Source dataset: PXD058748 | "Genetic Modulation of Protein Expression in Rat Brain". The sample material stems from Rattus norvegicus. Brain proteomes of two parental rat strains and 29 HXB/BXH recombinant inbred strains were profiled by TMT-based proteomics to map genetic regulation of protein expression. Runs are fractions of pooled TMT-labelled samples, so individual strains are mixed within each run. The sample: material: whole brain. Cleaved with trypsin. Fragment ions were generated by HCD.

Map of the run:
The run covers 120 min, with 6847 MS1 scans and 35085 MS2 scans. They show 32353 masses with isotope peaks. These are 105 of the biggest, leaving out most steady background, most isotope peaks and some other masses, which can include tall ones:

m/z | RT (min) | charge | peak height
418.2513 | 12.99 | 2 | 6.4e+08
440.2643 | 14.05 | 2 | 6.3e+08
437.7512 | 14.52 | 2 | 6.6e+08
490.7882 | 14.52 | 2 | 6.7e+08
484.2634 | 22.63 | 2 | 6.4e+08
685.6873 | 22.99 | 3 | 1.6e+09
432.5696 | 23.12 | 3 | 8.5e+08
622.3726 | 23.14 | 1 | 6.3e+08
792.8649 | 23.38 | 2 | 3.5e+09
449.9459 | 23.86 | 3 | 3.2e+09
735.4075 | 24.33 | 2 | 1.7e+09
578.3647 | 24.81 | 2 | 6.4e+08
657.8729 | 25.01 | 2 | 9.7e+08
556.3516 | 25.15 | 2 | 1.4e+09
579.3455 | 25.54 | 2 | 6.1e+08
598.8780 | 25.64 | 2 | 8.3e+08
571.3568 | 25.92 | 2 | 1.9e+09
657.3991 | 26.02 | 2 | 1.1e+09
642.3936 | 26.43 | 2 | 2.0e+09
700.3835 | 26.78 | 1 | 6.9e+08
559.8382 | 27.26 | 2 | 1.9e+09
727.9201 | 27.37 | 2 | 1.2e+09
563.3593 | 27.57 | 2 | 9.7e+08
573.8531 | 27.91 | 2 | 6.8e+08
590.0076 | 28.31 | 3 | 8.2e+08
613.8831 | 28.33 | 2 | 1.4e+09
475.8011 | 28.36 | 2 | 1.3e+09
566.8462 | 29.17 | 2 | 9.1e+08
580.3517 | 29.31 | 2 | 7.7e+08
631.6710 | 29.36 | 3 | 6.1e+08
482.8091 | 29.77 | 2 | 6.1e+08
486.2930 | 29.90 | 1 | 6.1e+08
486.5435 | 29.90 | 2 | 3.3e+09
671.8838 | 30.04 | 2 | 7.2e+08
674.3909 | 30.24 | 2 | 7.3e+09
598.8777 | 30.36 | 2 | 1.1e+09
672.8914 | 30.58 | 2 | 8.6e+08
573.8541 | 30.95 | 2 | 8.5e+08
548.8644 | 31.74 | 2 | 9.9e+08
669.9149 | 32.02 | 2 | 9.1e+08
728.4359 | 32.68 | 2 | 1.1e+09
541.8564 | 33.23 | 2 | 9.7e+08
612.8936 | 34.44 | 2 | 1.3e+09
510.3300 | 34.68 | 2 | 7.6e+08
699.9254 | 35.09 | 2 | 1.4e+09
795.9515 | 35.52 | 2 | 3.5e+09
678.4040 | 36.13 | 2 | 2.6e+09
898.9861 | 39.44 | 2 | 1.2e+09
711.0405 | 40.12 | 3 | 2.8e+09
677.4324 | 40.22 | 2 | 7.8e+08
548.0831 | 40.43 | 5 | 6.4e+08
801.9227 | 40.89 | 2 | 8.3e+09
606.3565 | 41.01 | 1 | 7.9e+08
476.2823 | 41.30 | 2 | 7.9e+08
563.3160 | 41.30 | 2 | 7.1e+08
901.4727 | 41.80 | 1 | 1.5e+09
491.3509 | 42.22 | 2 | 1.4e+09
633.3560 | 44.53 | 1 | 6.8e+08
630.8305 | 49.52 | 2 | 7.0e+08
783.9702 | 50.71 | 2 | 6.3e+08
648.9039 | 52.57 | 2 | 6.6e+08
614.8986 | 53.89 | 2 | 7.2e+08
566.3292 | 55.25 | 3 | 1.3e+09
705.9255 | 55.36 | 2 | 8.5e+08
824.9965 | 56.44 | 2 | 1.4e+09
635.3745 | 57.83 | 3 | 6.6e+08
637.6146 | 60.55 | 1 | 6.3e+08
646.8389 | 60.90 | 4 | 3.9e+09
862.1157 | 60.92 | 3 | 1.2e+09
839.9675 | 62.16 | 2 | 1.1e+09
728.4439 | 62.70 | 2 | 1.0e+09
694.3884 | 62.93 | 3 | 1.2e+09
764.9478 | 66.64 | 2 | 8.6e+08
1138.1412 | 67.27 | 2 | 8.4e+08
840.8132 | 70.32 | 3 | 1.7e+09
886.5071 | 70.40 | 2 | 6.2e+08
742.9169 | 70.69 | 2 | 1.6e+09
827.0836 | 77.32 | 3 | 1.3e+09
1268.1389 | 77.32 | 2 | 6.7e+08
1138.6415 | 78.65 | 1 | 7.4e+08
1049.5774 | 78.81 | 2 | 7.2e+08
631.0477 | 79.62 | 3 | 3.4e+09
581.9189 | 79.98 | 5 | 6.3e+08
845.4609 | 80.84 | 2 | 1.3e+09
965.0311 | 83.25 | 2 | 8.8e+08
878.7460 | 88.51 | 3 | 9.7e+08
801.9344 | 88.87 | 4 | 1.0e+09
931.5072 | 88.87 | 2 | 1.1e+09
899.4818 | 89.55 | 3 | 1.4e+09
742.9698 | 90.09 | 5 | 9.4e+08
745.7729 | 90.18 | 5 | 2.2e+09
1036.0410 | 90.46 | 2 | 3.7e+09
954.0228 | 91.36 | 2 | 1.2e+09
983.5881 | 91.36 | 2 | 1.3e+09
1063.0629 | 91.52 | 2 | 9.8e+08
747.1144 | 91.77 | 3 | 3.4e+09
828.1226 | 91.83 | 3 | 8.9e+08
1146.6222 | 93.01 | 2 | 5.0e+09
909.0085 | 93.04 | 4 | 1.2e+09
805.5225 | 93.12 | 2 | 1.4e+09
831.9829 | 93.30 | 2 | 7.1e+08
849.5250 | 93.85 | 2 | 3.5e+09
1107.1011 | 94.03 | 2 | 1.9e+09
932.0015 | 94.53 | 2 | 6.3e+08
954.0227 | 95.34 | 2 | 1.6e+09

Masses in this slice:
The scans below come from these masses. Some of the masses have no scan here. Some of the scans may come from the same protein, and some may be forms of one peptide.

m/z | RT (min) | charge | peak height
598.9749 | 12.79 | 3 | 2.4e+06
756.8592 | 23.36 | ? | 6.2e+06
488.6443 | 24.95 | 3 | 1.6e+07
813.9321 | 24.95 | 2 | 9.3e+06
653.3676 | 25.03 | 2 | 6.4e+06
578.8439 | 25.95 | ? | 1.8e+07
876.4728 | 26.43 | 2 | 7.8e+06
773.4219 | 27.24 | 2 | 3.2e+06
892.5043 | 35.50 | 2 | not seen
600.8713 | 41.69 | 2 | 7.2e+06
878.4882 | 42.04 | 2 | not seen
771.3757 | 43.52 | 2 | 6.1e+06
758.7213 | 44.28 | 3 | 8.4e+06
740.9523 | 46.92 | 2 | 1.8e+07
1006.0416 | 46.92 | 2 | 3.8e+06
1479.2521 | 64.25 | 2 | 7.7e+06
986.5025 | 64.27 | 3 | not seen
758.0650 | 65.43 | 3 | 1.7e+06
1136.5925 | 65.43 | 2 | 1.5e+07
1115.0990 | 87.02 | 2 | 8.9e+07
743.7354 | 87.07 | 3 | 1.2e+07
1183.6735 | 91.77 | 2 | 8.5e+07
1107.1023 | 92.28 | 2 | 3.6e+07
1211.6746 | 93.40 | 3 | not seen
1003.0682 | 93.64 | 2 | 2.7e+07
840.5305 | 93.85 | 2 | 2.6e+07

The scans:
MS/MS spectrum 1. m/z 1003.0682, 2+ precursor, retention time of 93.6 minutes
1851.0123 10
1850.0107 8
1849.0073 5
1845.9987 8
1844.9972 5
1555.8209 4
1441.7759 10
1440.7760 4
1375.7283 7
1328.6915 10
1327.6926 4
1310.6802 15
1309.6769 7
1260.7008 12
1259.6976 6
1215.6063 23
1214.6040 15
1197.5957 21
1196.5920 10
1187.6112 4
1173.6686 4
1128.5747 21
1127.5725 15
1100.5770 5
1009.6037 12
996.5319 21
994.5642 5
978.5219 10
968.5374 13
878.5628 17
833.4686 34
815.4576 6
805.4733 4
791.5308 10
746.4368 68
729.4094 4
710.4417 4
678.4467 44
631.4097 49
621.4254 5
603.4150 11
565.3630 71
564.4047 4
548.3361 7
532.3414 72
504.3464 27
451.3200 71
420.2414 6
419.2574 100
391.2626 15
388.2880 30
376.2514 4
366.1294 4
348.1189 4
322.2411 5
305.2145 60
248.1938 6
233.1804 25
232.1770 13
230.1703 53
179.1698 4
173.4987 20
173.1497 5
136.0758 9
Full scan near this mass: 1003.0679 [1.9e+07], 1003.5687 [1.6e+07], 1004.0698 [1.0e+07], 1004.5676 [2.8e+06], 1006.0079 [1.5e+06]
Rank 1: [TMTpro]-NLVDSYMSIINK[TMTpro] (99%)
Peaks accounted for: 136.08 (immonium Y), 305.21 (whole tag), 348.12 (int. DSY-H2O), 366.13 (int. DSY), 391.26 (a1), 419.26 (b1), 451.32 (y1), 504.35 (a2), 532.34 (b2), 548.34 (y2-NH3), 565.36 (y2), 603.42 (a3), 631.41 (b3), 678.45 (y3), 729.41 (b4-NH3), 746.44 (b4), 791.53 (y4), 805.47 (a5), 815.46 (b5-H2O), 833.47 (b5), 878.56 (y5), 968.54 (a6), 978.52 (b6-H2O), 996.53 (b6), 1009.60 (y6), 1127.57 (b7), 1196.59 (b8-H2O), 1214.60 (b8), 1259.70 (y8), 1309.68 (b9-H2O), 1327.69 (b9), 1440.78 (b10)

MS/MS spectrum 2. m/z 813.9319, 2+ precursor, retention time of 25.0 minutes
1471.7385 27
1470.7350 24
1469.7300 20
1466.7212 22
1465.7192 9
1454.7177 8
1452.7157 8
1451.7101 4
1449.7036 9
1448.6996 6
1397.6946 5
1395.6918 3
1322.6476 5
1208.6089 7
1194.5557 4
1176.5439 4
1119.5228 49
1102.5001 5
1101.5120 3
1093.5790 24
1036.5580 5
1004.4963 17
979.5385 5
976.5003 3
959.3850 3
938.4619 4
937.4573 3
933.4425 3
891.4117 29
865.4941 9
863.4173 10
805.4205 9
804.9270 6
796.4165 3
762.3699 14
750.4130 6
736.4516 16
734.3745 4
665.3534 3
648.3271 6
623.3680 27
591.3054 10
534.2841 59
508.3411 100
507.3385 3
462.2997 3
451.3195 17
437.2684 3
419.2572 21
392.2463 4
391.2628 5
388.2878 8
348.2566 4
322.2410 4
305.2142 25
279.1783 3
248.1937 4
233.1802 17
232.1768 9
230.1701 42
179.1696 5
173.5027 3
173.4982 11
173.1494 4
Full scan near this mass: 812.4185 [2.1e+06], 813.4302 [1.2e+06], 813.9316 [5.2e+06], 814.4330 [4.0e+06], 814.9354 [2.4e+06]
Rank 1: [TMTpro]-NDGGNELDGK[TMTpro] (99%)
Peaks accounted for: 305.21 (whole tag), 391.26 (a1), 419.26 (b1), 451.32 (y1), 508.34 (y2), 534.28 (b2), 591.31 (b3), 623.37 (y3), 648.33 (b4), 734.37 (a5), 736.45 (y4), 762.37 (b5), 804.93 (precursor-H2O²⁺), 805.42 (precursor-NH3²⁺), 863.42 (a6), 865.49 (y5), 891.41 (b6), 976.50 (a7), 979.54 (y6), 1004.50 (b7), 1036.56 (y7), 1093.58 (y8), 1101.51 (b8-H2O), 1102.50 (b8-NH3), 1119.52 (b8), 1176.54 (b9), 1208.61 (y9)

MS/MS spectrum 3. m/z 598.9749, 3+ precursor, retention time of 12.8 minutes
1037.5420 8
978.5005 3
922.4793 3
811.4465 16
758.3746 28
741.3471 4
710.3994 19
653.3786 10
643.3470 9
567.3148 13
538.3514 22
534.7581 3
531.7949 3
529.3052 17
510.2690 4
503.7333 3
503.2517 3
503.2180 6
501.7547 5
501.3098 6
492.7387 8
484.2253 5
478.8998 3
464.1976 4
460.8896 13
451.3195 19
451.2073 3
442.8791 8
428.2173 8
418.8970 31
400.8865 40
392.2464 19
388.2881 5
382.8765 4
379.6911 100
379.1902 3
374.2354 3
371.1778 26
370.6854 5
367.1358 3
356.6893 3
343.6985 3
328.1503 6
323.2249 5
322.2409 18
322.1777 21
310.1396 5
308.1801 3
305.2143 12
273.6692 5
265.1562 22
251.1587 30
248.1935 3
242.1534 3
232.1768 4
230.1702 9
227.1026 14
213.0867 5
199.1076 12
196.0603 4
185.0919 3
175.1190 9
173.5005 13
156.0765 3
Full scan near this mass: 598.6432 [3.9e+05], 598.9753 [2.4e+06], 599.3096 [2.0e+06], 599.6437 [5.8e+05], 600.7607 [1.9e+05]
Rank 1: [TMTpro]-SHNDPETGDSK[TMTpro] (99%)
Peaks accounted for: 185.09 (int. DP-CO), 199.11 (int. PE-CO), 213.09 (int. DP), 227.10 (int. PE), 265.16 (b2²⁺), 305.21 (whole tag), 310.14 (int. PET-H2O), 322.18 (b3²⁺), 328.15 (int. PET), 367.14 (int. HND), 370.69 (b4-H2O²⁺), 371.18 (b4-NH3²⁺), 379.69 (b4²⁺), 392.25 (b1), 428.22 (b5²⁺), 451.32 (y1), 484.23 (b6-NH3²⁺), 492.74 (b6²⁺), 501.31 (a2), 510.27 (y7-H2O²⁺), 529.31 (b2), 538.35 (y2), 643.35 (b3), 653.38 (y3), 710.40 (y4), 741.35 (b4-NH3), 758.37 (b4), 811.45 (y5), 922.48 (y6-H2O), 1037.54 (y7)

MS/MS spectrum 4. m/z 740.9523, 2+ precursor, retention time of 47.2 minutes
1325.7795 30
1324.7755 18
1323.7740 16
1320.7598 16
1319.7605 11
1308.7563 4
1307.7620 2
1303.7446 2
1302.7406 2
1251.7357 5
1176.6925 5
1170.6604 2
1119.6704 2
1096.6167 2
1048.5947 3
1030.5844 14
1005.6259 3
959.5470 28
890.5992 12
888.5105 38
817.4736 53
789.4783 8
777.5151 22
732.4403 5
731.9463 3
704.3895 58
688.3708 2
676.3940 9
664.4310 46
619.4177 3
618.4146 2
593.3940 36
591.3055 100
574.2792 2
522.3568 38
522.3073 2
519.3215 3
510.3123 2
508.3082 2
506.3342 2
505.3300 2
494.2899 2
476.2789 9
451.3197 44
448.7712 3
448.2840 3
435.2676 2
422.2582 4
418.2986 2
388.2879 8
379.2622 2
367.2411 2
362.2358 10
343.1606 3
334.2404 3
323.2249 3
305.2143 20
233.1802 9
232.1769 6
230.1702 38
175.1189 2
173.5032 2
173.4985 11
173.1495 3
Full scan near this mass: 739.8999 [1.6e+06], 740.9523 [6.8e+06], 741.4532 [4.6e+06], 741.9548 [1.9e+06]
Rank 1: [TMTpro]-GNDIIAAAK[TMTpro] (99%)
Peaks accounted for: 305.21 (whole tag), 334.24 (a1), 343.16 (int. NDI), 362.24 (b1), 448.28 (a2), 451.32 (y1), 476.28 (b2), 505.33 (y2-NH3), 522.36 (y2), 574.28 (b3-NH3), 591.31 (b3), 593.39 (y3), 664.43 (y4), 676.39 (a4), 704.39 (b4), 731.95 (precursor-H2O²⁺), 732.44 (precursor-NH3²⁺), 777.52 (y5), 789.48 (a5), 817.47 (b5), 888.51 (b6), 890.60 (y6), 959.55 (b7), 1005.63 (y7), 1030.58 (b8), 1119.67 (y8)

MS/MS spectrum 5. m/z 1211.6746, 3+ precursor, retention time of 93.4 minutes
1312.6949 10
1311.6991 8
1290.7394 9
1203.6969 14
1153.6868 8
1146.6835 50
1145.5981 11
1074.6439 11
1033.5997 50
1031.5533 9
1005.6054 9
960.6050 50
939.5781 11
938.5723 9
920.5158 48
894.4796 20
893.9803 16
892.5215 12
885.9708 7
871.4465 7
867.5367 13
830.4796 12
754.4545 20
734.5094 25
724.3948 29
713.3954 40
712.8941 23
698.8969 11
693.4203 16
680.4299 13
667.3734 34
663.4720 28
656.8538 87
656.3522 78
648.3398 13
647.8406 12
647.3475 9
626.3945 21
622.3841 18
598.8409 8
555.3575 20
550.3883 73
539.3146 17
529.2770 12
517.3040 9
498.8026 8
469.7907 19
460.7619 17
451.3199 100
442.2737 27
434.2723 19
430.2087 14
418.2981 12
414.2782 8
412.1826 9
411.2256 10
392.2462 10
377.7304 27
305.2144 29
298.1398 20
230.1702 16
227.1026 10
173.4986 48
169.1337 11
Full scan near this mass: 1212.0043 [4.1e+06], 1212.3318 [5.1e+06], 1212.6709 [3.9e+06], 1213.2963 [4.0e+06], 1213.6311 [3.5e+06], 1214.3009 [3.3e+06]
Rank 1: [TMTpro]-HIAQLAGNSDLILPVPAFNVINGGSHAGNK[TMTpro] (99%)
Peaks accounted for: 305.21 (whole tag), 377.73 (b4²⁺), 414.28 (a1), 430.21 (int. PAFN), 434.27 (b5²⁺), 442.27 (b1), 451.32 (y1), 469.79 (b6²⁺), 529.28 (int. PAFNV), 555.36 (b2), 598.84 (b9²⁺), 622.38 (y3), 626.39 (b3), 647.35 (b10-H2O²⁺), 647.84 (b10-NH3²⁺), 648.34 (b10-NH3²⁺ 13C), 656.35 (b10²⁺), 656.85 (b10²⁺ 13C), 693.42 (y4), 712.89 (b11²⁺), 713.40 (b11²⁺ 13C), 754.45 (b4), 830.48 (y5), 867.54 (b5), 893.98 (y15²⁺), 894.48 (y15²⁺ 13C), 938.57 (b6), 939.58 (b6 13C), 1031.55 (y8), 1145.60 (y9), 1311.70 (b10), 1312.69 (b10 13C)

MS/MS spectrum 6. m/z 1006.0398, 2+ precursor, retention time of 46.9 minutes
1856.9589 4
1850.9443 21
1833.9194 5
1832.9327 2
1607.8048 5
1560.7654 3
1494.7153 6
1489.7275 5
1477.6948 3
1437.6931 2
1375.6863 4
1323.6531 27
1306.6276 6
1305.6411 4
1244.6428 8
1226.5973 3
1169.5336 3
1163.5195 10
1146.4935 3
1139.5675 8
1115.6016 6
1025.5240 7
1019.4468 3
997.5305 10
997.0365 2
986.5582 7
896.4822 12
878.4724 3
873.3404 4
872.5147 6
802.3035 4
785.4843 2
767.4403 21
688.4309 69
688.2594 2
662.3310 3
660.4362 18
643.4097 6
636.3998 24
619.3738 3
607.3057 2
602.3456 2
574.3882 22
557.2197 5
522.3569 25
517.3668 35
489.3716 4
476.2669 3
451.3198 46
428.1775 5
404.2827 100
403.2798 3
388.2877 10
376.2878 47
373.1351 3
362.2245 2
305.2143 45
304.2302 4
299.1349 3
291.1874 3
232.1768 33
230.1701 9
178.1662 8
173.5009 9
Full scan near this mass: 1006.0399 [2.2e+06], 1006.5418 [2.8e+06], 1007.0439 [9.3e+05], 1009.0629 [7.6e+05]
Rank 1: [TMTpro]-VLGNPSNEEMNAK[TMTpro] (99%)
Peaks accounted for: 299.13 (int. NPS), 305.21 (whole tag), 373.14 (int. NEE), 376.29 (a1), 404.28 (b1), 428.18 (int. PSNE), 451.32 (y1), 489.37 (a2), 517.37 (b2), 522.36 (y2), 557.22 (int. PSNEE), 574.39 (b3), 619.37 (y3-NH3), 636.40 (y3), 660.44 (a4), 662.33 (y9²⁺), 688.26 (int. PSNEEM), 688.43 (b4), 767.44 (y4), 785.48 (b5), 872.51 (b6), 878.47 (y5-H2O), 896.48 (y5), 986.56 (b7), 997.04 (precursor-H2O²⁺), 997.53 (precursor-NH3²⁺), 1025.52 (y6), 1115.60 (b8), 1139.57 (y7), 1226.60 (y8), 1244.64 (b9), 1305.64 (y9-H2O), 1306.63 (y9-NH3), 1323.65 (y9), 1375.69 (b10), 1437.69 (y10), 1477.69 (y11-NH3), 1489.73 (b11), 1494.72 (y11), 1560.77 (b12), 1607.80 (y12)

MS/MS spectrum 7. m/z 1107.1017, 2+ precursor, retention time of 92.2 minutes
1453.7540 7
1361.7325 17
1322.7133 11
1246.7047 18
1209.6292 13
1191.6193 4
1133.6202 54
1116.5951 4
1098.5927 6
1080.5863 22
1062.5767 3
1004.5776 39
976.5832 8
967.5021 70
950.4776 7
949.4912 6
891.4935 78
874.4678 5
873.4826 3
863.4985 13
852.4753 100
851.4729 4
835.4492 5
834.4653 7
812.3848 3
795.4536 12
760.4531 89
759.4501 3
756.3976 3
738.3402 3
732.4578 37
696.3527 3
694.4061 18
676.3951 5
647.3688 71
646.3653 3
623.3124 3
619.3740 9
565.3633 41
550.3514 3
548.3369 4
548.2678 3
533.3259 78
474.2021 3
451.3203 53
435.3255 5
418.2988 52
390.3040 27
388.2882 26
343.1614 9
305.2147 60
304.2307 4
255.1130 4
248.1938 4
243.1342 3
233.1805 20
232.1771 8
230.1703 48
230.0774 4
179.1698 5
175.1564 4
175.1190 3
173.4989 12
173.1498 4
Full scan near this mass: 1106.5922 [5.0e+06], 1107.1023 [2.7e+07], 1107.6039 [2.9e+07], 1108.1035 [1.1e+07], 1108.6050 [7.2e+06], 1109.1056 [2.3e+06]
Rank 1: [TMTpro]-LDNLMLELDGTENK[TMTpro] (99%)
Peaks accounted for: 230.08 (int. DN), 243.13 (int. LE), 305.21 (whole tag), 343.16 (int. DNL), 390.30 (a1), 418.30 (b1), 451.32 (y1), 474.20 (int. DNLM), 533.33 (b2), 548.34 (y2-NH3), 565.36 (y2), 619.37 (a3), 647.37 (b3), 676.40 (y3-H2O), 694.41 (y3), 732.46 (a4), 760.45 (b4), 795.45 (y4), 834.47 (y5-H2O), 835.45 (y5-NH3), 852.48 (y5), 863.50 (a5), 873.48 (b5-H2O), 874.47 (b5-NH3), 891.49 (b5), 949.49 (y6-H2O), 950.48 (y6-NH3), 967.50 (y6), 976.58 (a6), 1004.58 (b6), 1062.58 (y7-H2O), 1080.59 (y7), 1098.59 (precursor-NH3²⁺), 1116.60 (b7-NH3), 1133.62 (b7), 1191.62 (y8-H2O), 1209.63 (y8), 1246.70 (b8), 1322.71 (y9), 1361.73 (b9), 1453.75 (y10)

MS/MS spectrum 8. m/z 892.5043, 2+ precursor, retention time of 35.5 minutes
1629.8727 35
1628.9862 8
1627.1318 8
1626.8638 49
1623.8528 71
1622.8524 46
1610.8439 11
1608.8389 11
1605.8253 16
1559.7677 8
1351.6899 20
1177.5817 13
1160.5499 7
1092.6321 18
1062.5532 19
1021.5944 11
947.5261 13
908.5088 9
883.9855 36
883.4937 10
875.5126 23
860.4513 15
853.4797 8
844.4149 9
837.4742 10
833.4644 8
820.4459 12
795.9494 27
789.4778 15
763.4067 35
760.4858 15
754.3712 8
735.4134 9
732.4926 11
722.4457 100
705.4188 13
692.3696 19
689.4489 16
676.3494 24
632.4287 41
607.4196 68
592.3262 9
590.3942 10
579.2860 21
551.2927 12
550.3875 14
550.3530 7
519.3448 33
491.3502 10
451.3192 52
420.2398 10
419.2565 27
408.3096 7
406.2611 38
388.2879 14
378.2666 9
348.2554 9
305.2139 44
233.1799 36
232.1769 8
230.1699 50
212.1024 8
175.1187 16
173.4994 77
Rank 1: [TMTpro]-NC[Carbamidomethyl]LALADDRK[TMTpro] (99%)
Peaks accounted for: 305.21 (whole tag), 419.26 (b1), 451.32 (y1), 551.29 (a2), 579.29 (b2), 590.39 (y2-NH3), 607.42 (y2), 692.37 (b3), 705.42 (y3-NH3), 722.45 (y3), 735.41 (a4), 763.41 (b4), 820.45 (y4-NH3), 837.47 (y4), 883.49 (precursor-H2O²⁺), 883.99 (precursor-NH3²⁺), 908.51 (y5), 947.53 (b6), 1021.59 (y6), 1062.55 (b7), 1092.63 (y7), 1160.55 (b8-NH3), 1177.58 (b8)

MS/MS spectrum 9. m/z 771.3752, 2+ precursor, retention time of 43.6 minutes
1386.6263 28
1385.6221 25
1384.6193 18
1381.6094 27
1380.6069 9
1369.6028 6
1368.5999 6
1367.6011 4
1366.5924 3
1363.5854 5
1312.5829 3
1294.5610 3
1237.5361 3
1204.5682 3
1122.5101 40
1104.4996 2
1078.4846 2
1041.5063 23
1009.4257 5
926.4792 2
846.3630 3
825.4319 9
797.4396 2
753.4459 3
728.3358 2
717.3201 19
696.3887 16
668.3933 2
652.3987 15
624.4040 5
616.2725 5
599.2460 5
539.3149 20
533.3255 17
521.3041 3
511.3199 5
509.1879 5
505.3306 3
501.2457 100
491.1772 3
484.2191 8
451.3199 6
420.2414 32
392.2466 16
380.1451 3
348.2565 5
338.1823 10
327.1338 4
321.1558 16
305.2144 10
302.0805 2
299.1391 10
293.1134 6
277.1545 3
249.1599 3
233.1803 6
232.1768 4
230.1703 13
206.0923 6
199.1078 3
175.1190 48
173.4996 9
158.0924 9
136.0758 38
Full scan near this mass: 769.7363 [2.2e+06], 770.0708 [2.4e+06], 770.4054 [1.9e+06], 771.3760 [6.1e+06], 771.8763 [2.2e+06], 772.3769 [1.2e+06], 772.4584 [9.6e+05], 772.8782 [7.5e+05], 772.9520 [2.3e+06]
Rank 1: [TMTpro]-DIYETDYYR (99%)
Peaks accounted for: 136.08 (immonium Y), 158.09 (y1-NH3), 175.12 (y1), 249.16 (int. IY-CO), 277.15 (int. IY), 293.11 (int. YE), 299.14 (int. YY-CO), 305.21 (whole tag), 321.16 (y2-NH3), 327.13 (int. YY), 338.18 (y2), 380.15 (int. TDY), 392.25 (a1), 420.24 (b1), 484.22 (y3-NH3), 501.25 (y3), 505.33 (a2), 509.19 (int. YETD), 533.33 (b2), 599.25 (y4-NH3), 616.27 (y4), 668.39 (a3), 696.39 (b3), 717.32 (y5), 797.44 (a4), 825.43 (b4), 846.36 (y6), 926.48 (b5), 1009.43 (y7), 1041.51 (b6), 1104.50 (y8-H2O), 1122.51 (y8), 1204.57 (b7)

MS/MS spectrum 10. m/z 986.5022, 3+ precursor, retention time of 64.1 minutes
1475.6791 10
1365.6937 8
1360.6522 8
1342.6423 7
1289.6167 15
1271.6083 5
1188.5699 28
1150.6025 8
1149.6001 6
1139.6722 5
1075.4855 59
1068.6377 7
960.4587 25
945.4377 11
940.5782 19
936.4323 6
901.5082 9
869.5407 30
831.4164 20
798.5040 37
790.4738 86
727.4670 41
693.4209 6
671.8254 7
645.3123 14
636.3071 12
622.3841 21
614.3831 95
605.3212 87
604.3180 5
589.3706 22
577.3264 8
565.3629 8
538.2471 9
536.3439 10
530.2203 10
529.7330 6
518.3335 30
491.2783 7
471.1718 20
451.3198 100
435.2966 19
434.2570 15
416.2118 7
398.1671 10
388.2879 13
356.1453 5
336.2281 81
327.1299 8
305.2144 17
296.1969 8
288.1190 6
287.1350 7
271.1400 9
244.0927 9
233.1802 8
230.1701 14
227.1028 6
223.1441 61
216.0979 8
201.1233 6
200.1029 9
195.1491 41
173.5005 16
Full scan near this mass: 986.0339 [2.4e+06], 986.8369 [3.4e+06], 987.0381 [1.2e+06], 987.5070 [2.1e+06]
Rank 1: [TMTpro]-EGNPEEDITADQTNAQAAALYK[TMTpro] (99%)
Peaks accounted for: 200.10 (int. AQ), 216.10 (int. TN), 227.10 (int. PE), 244.09 (int. DQ), 271.14 (int. AQA), 287.14 (int. TNA), 288.12 (int. TAD), 305.21 (whole tag), 356.15 (int. PEE), 398.17 (int. GNPE), 434.26 (b1), 451.32 (y1), 471.17 (int. PEED), 491.28 (b2), 577.33 (a3), 605.32 (b3), 614.38 (y2), 727.47 (y3), 798.50 (y4), 831.42 (b5), 869.54 (y5), 940.58 (y6), 960.46 (b6), 1068.64 (y7), 1075.49 (b7), 1139.67 (y8), 1188.57 (b8), 1271.61 (b9-H2O), 1289.62 (b9), 1342.64 (b10-H2O), 1360.65 (b10), 1475.68 (b11)

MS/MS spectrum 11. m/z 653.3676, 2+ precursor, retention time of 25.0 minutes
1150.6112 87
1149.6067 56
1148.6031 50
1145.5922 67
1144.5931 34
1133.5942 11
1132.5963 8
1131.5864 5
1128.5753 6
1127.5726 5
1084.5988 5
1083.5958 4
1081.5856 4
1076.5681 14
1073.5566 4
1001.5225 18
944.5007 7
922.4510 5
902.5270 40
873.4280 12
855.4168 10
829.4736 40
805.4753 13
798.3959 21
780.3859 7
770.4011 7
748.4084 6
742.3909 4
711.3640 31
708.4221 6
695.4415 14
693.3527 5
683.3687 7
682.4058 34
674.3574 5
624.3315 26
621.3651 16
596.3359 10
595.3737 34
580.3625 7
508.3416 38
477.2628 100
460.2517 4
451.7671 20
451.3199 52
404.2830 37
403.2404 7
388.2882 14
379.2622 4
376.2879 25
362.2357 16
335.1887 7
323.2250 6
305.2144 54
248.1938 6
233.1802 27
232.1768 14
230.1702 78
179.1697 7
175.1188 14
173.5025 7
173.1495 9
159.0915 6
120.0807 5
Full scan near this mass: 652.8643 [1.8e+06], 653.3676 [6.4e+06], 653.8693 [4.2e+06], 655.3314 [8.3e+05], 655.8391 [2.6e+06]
Rank 1: [TMTpro]-GDFSSGK[TMTpro] (99%)
Peaks accounted for: 120.08 (immonium F), 305.21 (whole tag), 362.24 (b1), 451.32 (y1), 477.26 (b2), 508.34 (y2), 595.37 (y3), 596.34 (a3), 624.33 (b3), 682.41 (y4), 683.37 (a4), 693.35 (b4-H2O), 711.36 (b4), 770.40 (a5), 780.39 (b5-H2O), 798.40 (b5), 829.47 (y5), 855.42 (b6), 944.50 (y6)

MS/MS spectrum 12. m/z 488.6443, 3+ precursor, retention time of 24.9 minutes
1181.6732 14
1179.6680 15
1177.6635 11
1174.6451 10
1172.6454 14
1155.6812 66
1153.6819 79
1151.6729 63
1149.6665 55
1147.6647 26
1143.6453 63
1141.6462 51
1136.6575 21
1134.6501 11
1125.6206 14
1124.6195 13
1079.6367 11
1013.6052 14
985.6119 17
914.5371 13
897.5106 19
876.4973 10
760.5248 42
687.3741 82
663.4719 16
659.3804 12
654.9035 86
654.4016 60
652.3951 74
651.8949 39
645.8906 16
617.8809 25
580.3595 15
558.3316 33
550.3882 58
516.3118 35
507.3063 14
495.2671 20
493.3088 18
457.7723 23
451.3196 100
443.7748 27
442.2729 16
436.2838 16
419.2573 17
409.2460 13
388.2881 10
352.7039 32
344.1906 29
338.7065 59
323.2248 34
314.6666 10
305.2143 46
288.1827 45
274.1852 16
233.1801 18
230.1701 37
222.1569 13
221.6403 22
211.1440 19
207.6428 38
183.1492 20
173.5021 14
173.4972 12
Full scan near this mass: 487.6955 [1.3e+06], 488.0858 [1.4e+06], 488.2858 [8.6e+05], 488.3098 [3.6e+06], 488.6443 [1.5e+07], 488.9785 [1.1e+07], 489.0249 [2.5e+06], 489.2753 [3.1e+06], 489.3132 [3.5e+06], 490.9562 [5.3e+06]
Rank 1: [TMTpro]-NREPLVK[TMTpro] (99%)
Peaks accounted for: 288.18 (b2²⁺), 305.21 (whole tag), 344.19 (b3-NH3²⁺), 352.70 (b3²⁺), 419.26 (b1), 436.28 (y5-H2O²⁺), 451.32 (y1), 457.77 (b5²⁺), 507.31 (b6²⁺), 550.39 (y2), 558.33 (b2-NH3), 663.47 (y3), 687.37 (b3-NH3), 760.52 (y4), 897.51 (b5-NH3), 914.54 (b5), 985.61 (a6), 1013.61 (b6)

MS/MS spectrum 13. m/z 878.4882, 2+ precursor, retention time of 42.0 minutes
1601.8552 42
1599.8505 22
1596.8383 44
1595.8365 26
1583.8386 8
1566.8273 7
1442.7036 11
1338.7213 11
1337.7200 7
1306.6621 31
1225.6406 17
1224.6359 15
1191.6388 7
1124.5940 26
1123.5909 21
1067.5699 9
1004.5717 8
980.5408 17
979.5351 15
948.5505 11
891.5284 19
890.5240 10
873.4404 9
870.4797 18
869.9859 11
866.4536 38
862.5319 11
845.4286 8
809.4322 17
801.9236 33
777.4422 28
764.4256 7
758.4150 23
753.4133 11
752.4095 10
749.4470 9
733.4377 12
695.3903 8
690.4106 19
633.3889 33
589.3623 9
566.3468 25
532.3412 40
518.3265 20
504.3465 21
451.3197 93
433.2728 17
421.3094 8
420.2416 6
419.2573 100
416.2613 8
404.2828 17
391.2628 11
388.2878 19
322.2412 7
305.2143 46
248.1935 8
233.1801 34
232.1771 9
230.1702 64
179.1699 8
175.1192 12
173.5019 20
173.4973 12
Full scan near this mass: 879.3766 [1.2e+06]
Rank 1: [TMTpro]-NLTGSLGGGEDK[TMTpro] (99%)
Peaks accounted for: 305.21 (whole tag), 391.26 (a1), 419.26 (b1), 451.32 (y1), 504.35 (a2), 532.34 (b2), 566.35 (y2), 633.39 (b3), 690.41 (b4), 695.39 (y3), 749.45 (a5), 752.41 (y4), 777.44 (b5), 809.43 (y5), 862.53 (a6), 866.45 (y6), 890.52 (b6), 979.54 (y7), 980.54 (y7 13C), 1004.57 (b8), 1123.59 (y9), 1124.59 (y9 13C), 1224.64 (y10), 1225.64 (y10 13C), 1337.72 (y11), 1338.72 (y11 13C)

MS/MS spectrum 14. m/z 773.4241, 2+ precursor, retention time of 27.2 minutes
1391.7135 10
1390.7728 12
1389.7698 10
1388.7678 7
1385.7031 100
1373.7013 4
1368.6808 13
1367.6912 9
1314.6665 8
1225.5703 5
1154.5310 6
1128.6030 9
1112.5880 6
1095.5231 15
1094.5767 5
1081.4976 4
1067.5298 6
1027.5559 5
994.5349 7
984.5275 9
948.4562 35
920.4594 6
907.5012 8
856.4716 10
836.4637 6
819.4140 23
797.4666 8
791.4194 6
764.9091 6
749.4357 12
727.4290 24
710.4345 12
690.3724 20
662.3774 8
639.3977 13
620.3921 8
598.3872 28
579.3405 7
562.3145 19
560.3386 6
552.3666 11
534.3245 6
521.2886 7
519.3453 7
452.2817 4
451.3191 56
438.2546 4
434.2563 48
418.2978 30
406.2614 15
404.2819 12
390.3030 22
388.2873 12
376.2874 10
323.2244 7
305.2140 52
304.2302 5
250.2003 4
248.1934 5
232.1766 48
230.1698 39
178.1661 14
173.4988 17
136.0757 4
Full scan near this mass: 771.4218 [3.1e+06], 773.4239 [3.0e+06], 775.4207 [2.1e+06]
Rank 1: [TMTpro]-EQQEEFK[TMTpro] (99%)
Peaks accounted for: 305.21 (whole tag), 406.26 (a1), 434.26 (b1), 451.32 (y1), 534.32 (a2), 562.31 (b2), 598.39 (y2), 662.38 (a3), 690.37 (b3), 727.43 (y3), 764.91 (precursor-NH3²⁺), 791.42 (a4), 819.41 (b4), 856.47 (y4), 920.46 (a5), 948.46 (b5), 984.53 (y5), 1067.53 (a6), 1094.58 (y6-H2O), 1095.52 (b6), 1112.59 (y6)
Further peaks fit a co-eluting peptide: [TMTpro]-ITTESASTK[TMTpro] (2+, m/z 773.45): 519.35 (b2), 552.37 (y2), 620.39 (b3), 639.40 (y3), 710.43 (y4), 749.44 (b4), 797.47 (y5), 836.46 (b5), 907.50 (b6), 994.53 (b7), 1027.56 (y7), 1128.60 (y8)

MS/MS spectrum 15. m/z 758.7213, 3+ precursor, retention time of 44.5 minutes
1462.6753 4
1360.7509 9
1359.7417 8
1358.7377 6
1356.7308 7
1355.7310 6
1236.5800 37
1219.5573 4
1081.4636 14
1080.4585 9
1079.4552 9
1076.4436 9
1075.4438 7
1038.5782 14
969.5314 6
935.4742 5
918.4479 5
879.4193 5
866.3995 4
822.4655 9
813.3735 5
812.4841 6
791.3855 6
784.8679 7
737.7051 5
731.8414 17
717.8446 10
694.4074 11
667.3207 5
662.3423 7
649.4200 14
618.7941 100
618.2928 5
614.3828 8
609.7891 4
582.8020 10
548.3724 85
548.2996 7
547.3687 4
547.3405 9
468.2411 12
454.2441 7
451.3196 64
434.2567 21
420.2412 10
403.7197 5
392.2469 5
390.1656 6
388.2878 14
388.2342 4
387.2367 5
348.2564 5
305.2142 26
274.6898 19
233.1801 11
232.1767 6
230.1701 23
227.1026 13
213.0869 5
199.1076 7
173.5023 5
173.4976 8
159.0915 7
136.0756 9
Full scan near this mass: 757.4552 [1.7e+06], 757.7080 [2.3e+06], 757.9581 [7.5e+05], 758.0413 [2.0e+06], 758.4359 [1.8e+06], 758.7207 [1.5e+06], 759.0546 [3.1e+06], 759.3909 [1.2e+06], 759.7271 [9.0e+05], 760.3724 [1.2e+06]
Rank 1: [TMTpro]-SREEEWDPEYTPK[TMTpro] (99%)
Peaks accounted for: 136.08 (immonium Y), 159.09 (immonium W), 199.11 (int. TP), 213.09 (int. DP), 227.10 (int. PE), 274.69 (y2²⁺), 305.21 (whole tag), 390.17 (int. PEY), 392.25 (b1), 403.72 (b4²⁺), 451.32 (y1), 468.24 (b5²⁺), 548.37 (y2), 609.79 (b7-H2O²⁺), 618.79 (b7²⁺), 649.42 (y3), 667.32 (b8²⁺), 731.84 (b9²⁺), 812.48 (y4), 813.37 (b10²⁺), 918.45 (b5-NH3), 935.47 (b5), 1038.58 (y6), 1219.56 (b7-NH3), 1236.58 (b7), 1462.68 (b9)

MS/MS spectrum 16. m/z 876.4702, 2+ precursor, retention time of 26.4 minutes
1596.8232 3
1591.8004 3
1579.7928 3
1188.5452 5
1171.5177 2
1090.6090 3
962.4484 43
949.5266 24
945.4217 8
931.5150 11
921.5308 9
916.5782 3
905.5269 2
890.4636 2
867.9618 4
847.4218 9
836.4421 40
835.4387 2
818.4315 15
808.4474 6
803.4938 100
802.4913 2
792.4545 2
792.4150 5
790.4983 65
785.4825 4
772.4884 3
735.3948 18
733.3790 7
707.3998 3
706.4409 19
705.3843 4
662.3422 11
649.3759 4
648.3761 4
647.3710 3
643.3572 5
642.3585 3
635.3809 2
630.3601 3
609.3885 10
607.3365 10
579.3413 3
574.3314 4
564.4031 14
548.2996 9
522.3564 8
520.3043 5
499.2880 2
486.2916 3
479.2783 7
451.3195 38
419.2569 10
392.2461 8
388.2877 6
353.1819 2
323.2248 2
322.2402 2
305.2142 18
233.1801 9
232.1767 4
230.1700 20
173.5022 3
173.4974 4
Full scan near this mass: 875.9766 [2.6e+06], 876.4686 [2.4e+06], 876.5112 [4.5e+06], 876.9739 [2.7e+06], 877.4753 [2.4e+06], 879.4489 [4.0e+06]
Rank 1: [TMTpro]-NENANDPELK[TMTpro] (99%)
Peaks accounted for: 305.21 (whole tag), 419.26 (b1), 451.32 (y1), 520.30 (a2), 548.30 (b2), 564.40 (y2), 662.34 (b3), 705.38 (a4), 733.38 (b4), 772.49 (y4-H2O), 790.50 (y4), 847.42 (b5), 867.96 (precursor-NH3²⁺), 905.53 (y5), 945.42 (b6-NH3), 962.45 (b6), 1090.61 (y7), 1171.52 (b8-NH3), 1188.55 (b8)

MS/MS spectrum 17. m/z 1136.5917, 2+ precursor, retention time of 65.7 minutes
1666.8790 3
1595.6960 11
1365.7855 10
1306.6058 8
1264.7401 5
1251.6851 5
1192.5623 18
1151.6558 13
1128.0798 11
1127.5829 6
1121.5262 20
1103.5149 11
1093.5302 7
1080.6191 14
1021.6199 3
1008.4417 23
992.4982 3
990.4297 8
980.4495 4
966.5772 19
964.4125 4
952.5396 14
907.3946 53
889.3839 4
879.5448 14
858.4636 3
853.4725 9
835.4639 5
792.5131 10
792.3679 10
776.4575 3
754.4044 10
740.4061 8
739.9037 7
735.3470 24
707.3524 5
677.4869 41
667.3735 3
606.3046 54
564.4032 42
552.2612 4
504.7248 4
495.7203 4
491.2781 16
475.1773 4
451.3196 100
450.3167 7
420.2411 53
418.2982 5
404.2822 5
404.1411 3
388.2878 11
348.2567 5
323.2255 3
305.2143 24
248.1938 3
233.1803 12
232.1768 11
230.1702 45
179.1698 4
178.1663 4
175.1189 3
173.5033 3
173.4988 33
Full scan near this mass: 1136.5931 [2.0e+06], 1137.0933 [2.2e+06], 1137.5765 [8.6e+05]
Rank 1: [TMTpro]-DADEGDTLANSSDLLK[TMTpro] (99%)
Peaks accounted for: 305.21 (whole tag), 404.14 (int. NSSD), 420.24 (b1), 451.32 (y1), 491.28 (b2), 564.40 (y2), 606.30 (b3), 677.49 (y3), 707.35 (a4), 735.35 (b4), 792.37 (b5), 792.51 (y4), 879.54 (y5), 889.38 (b6-H2O), 907.39 (b6), 966.58 (y6), 980.45 (a7), 990.43 (b7-H2O), 1008.44 (b7), 1080.62 (y7), 1093.53 (a8), 1103.51 (b8-H2O), 1121.53 (b8), 1127.58 (precursor-H2O²⁺), 1128.08 (precursor-NH3²⁺), 1151.66 (y8), 1192.56 (b9), 1264.74 (y9), 1306.61 (b10), 1365.79 (y10), 1595.70 (b13), 1666.88 (y13)

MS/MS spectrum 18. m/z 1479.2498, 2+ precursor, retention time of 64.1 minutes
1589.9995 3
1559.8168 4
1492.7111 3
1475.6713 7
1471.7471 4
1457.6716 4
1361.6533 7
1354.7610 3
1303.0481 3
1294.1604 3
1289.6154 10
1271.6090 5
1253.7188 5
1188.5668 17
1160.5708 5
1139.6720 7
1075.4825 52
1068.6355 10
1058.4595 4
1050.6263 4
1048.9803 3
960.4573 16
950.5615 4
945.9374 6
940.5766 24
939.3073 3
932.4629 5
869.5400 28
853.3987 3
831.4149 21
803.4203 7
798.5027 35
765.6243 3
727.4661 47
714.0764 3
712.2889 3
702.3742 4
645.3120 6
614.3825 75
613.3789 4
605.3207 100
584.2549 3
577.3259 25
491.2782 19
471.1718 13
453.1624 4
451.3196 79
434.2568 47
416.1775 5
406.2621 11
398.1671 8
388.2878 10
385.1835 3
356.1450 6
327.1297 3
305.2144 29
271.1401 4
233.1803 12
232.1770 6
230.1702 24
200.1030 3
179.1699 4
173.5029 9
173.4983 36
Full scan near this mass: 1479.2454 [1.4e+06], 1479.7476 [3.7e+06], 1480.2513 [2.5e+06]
Same neutral mass as scan 10, at another charge and at about the same time. The peaks in common include scan 10's y1, y2, y3, y4, y5, y6, y7 and y8.
Rank 1: [TMTpro]-EGNPEEDITADQTNAQAAALYK[TMTpro] (99%)
Peaks accounted for: 200.10 (int. AQ), 271.14 (int. AQA), 305.21 (whole tag), 356.15 (int. PEE), 385.18 (int. NAQA), 398.17 (int. GNPE), 406.26 (a1), 416.18 (int. TADQ), 434.26 (b1), 451.32 (y1), 471.17 (int. PEED), 491.28 (b2), 577.33 (a3), 584.25 (int. PEEDI), 605.32 (b3), 614.38 (y2), 702.37 (b4), 727.47 (y3), 798.50 (y4), 803.42 (a5), 831.41 (b5), 869.54 (y5), 932.46 (a6), 940.58 (y6), 960.46 (b6), 1058.46 (b7-NH3), 1068.64 (y7), 1075.48 (b7), 1139.67 (y8), 1160.57 (a8), 1188.57 (b8), 1253.72 (y9), 1271.61 (b9-H2O), 1289.62 (b9), 1354.76 (y10), 1457.67 (b11-H2O), 1475.67 (b11)

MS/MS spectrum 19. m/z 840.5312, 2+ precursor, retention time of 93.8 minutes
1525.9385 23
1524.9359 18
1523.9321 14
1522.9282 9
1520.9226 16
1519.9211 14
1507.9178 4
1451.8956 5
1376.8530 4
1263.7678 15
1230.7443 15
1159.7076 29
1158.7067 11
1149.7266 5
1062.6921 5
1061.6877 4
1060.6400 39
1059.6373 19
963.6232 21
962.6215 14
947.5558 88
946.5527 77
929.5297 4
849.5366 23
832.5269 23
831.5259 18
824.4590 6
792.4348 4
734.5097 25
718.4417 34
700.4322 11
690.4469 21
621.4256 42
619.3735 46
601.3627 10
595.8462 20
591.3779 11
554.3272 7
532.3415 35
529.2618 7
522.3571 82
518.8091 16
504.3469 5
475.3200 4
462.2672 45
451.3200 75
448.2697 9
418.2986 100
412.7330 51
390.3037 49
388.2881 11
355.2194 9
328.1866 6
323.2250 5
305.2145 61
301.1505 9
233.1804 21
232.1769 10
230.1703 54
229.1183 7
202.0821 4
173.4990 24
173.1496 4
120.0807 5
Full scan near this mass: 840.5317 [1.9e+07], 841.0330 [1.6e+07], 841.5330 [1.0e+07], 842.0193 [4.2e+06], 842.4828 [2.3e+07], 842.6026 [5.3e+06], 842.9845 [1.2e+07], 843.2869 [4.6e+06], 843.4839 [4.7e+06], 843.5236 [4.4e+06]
Rank 1: [TMTpro]-INSVLDIVAK[TMTpro] (99%)
Peaks accounted for: 202.08 (int. NS), 229.12 (int. LD), 301.15 (int. NSV), 305.21 (whole tag), 328.19 (int. VLD), 390.30 (a1), 418.30 (b1), 451.32 (y1), 504.35 (a2), 522.36 (y2), 532.34 (b2), 591.38 (a3), 601.36 (b3-H2O), 619.37 (b3), 621.43 (y3), 690.45 (a4), 700.43 (b4-H2O), 718.44 (b4), 734.51 (y4), 831.53 (b5), 849.54 (y5), 929.53 (b6-NH3), 946.55 (b6), 947.56 (b6 13C), 962.62 (y6), 1059.64 (b7), 1061.69 (y7), 1062.69 (y7 13C), 1158.71 (b8)

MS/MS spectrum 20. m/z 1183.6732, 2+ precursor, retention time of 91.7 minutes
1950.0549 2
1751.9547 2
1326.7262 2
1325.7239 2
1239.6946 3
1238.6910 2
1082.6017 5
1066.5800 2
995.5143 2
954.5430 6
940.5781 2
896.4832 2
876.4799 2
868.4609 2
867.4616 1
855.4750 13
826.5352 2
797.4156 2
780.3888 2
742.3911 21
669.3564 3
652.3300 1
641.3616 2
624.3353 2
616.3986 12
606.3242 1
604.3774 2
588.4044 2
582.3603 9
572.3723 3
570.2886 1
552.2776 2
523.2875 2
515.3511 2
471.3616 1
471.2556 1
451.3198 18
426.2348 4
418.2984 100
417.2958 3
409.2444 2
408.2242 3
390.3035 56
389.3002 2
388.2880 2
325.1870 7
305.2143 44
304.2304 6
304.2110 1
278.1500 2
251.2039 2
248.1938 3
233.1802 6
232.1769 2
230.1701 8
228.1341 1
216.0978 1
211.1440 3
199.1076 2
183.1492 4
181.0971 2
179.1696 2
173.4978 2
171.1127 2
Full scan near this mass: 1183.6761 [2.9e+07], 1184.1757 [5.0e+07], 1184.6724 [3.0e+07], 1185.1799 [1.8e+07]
Rank 1: [TMTpro]-IPTPLNTSGVQVIC[Carbamidomethyl]MK[TMTpro] (99%)
Peaks accounted for: 171.11 (int. PT-CO), 181.10 (int. PT-H2O), 183.15 (int. PL-CO), 199.11 (int. PT), 211.14 (int. PL), 216.10 (int. NT), 228.13 (int. LN), 305.21 (whole tag), 325.19 (int. PLN), 390.30 (a1), 409.24 (int. PTPL), 418.30 (b1), 426.23 (int. TPLN), 451.32 (y1), 515.35 (b2), 523.29 (int. PTPLN), 570.29 (int. PLNTSG), 582.36 (y2), 588.40 (a3), 616.40 (b3), 624.34 (int. PTPLNT), 742.39 (y3), 826.54 (b5), 855.48 (y4), 867.46 (y13-NH3²⁺), 940.58 (b6), 954.54 (y5), 1082.60 (y6), 1238.69 (y8), 1239.69 (y8 13C), 1325.72 (y9), 1326.73 (y9 13C)

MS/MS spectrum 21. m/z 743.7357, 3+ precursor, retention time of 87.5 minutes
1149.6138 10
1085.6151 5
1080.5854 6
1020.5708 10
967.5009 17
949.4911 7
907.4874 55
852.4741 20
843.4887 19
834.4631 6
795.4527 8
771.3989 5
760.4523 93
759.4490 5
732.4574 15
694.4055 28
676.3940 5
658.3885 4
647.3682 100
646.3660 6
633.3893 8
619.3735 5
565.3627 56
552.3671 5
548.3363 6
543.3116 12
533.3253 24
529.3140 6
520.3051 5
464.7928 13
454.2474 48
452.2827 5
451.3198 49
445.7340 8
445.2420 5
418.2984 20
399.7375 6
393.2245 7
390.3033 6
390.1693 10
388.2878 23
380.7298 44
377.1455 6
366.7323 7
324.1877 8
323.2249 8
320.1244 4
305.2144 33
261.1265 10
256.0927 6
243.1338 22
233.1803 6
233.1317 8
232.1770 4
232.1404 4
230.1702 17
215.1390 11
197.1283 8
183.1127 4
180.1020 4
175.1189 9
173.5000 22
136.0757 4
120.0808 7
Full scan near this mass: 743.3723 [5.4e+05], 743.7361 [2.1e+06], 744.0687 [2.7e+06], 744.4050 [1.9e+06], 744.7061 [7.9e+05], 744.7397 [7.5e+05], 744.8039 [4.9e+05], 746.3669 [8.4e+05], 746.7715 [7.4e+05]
Relative to scan 7, the neutral mass is about 16.00 Da heavier. Recurring here: that scan's b4, y1, y2, y3, y4, y5, y6 and y7. Shifted by that mass: that scan's b5 to 907.49, b6 to 1020.57, b7 to 1149.61.
Rank 1: [TMTpro]-LDNLM[Oxidation]LELDGTENK[TMTpro] (99%)
Peaks accounted for: 215.14 (int. LE-CO), 233.13 (int. LM[Oxidation]-CO), 243.13 (int. LE), 261.13 (int. LM[Oxidation]), 305.21 (whole tag), 390.17 (int. M[Oxidation]LE), 390.30 (a1), 418.30 (b1), 451.32 (y1), 533.33 (b2), 548.34 (y2-NH3), 565.36 (y2), 619.37 (a3), 647.37 (b3), 676.39 (y3-H2O), 694.41 (y3), 732.46 (a4), 760.45 (b4), 795.45 (y4), 834.46 (y5-H2O), 843.49 (b5-CH4SO), 852.47 (y5), 907.49 (b5), 949.49 (y6-H2O), 967.50 (y6), 1020.57 (b6), 1080.59 (y7), 1085.62 (b7-CH4SO), 1149.61 (b7)

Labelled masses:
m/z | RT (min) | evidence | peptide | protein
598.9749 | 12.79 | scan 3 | [TMTpro]-SHNDPETGDSK[TMTpro] | Lrba
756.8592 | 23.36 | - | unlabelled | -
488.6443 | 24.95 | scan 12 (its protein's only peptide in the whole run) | [TMTpro]-NREPLVK[TMTpro] | Parl (rests on one peptide)
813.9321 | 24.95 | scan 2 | [TMTpro]-NDGGNELDGK[TMTpro] | Lrba
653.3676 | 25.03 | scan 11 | [TMTpro]-GDFSSGK[TMTpro] | Thrap3
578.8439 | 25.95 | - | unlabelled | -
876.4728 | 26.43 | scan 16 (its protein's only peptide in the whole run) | [TMTpro]-NENANDPELK[TMTpro] | Dnajc10 (rests on one peptide)
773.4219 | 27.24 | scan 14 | [TMTpro]-EQQEEFK[TMTpro] | Myl1
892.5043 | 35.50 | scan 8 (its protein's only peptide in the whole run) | [TMTpro]-NC[Carbamidomethyl]LALADDRK[TMTpro] | Macroh2a1 (rests on one peptide)
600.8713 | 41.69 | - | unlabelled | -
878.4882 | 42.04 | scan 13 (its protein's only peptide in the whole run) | [TMTpro]-NLTGSLGGGEDK[TMTpro] | Cplx3 (rests on one peptide)
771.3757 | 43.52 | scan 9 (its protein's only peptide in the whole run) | [TMTpro]-DIYETDYYR | Insr (or a close relative) (rests on one peptide)
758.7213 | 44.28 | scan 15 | [TMTpro]-SREEEWDPEYTPK[TMTpro] | Thrap3
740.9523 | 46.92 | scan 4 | [TMTpro]-GNDIIAAAK[TMTpro] | Vcl
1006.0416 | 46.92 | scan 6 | [TMTpro]-VLGNPSNEEMNAK[TMTpro] | Myl1
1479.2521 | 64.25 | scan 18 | [TMTpro]-EGNPEEDITADQTNAQAAALYK[TMTpro] | Capg
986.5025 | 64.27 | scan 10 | [TMTpro]-EGNPEEDITADQTNAQAAALYK[TMTpro] | Capg
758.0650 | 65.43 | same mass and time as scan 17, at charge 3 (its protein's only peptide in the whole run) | [TMTpro]-DADEGDTLANSSDLLK[TMTpro] | Penk (rests on one peptide)
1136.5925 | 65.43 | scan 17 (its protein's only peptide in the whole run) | [TMTpro]-DADEGDTLANSSDLLK[TMTpro] | Penk (rests on one peptide)
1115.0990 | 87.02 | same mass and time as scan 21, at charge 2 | [TMTpro]-LDNLM[Oxidation]LELDGTENK[TMTpro] | Eno2
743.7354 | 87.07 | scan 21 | [TMTpro]-LDNLM[Oxidation]LELDGTENK[TMTpro] | Eno2
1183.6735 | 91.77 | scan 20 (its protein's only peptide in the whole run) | [TMTpro]-IPTPLNTSGVQVIC[Carbamidomethyl]MK[TMTpro] | Ap2m1 (rests on one peptide)
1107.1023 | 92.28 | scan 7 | [TMTpro]-LDNLMLELDGTENK[TMTpro] | Eno2
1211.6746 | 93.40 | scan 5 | [TMTpro]-HIAQLAGNSDLILPVPAFNVINGGSHAGNK[TMTpro] | Eno2
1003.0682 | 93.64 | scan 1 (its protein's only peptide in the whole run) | [TMTpro]-NLVDSYMSIINK[TMTpro] | Dnm3 (rests on one peptide)
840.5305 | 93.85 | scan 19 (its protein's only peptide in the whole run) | [TMTpro]-INSVLDIVAK[TMTpro] | Rftn2 (rests on one peptide)

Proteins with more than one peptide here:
- Scans 2 and 3: 2 peptides of Lipopolysaccharide-responsive and beige-like anchor protein (Lrba, A0A0G2JYR4). These scans cover residues 1185-1195 and 1682-1691 of its 2883 residues.
- Scans 5, 7 and 21: 2 peptides of Gamma-enolase (Eno2, P07323). These scans cover residues 90-103 and 133-162 of its 434 residues.
- Scans 6 and 14: 2 peptides of Myosin light chain 1/3, skeletal muscle isoform (Myl1, P02600). These scans cover residues 45-51 and 89-101 of its 189 residues.
- Scans 11 and 15: 2 peptides of Thyroid hormone receptor-associated protein 3 (Thrap3, Q5M7V8). These scans cover residues 549-555 and 860-872 of its 951 residues.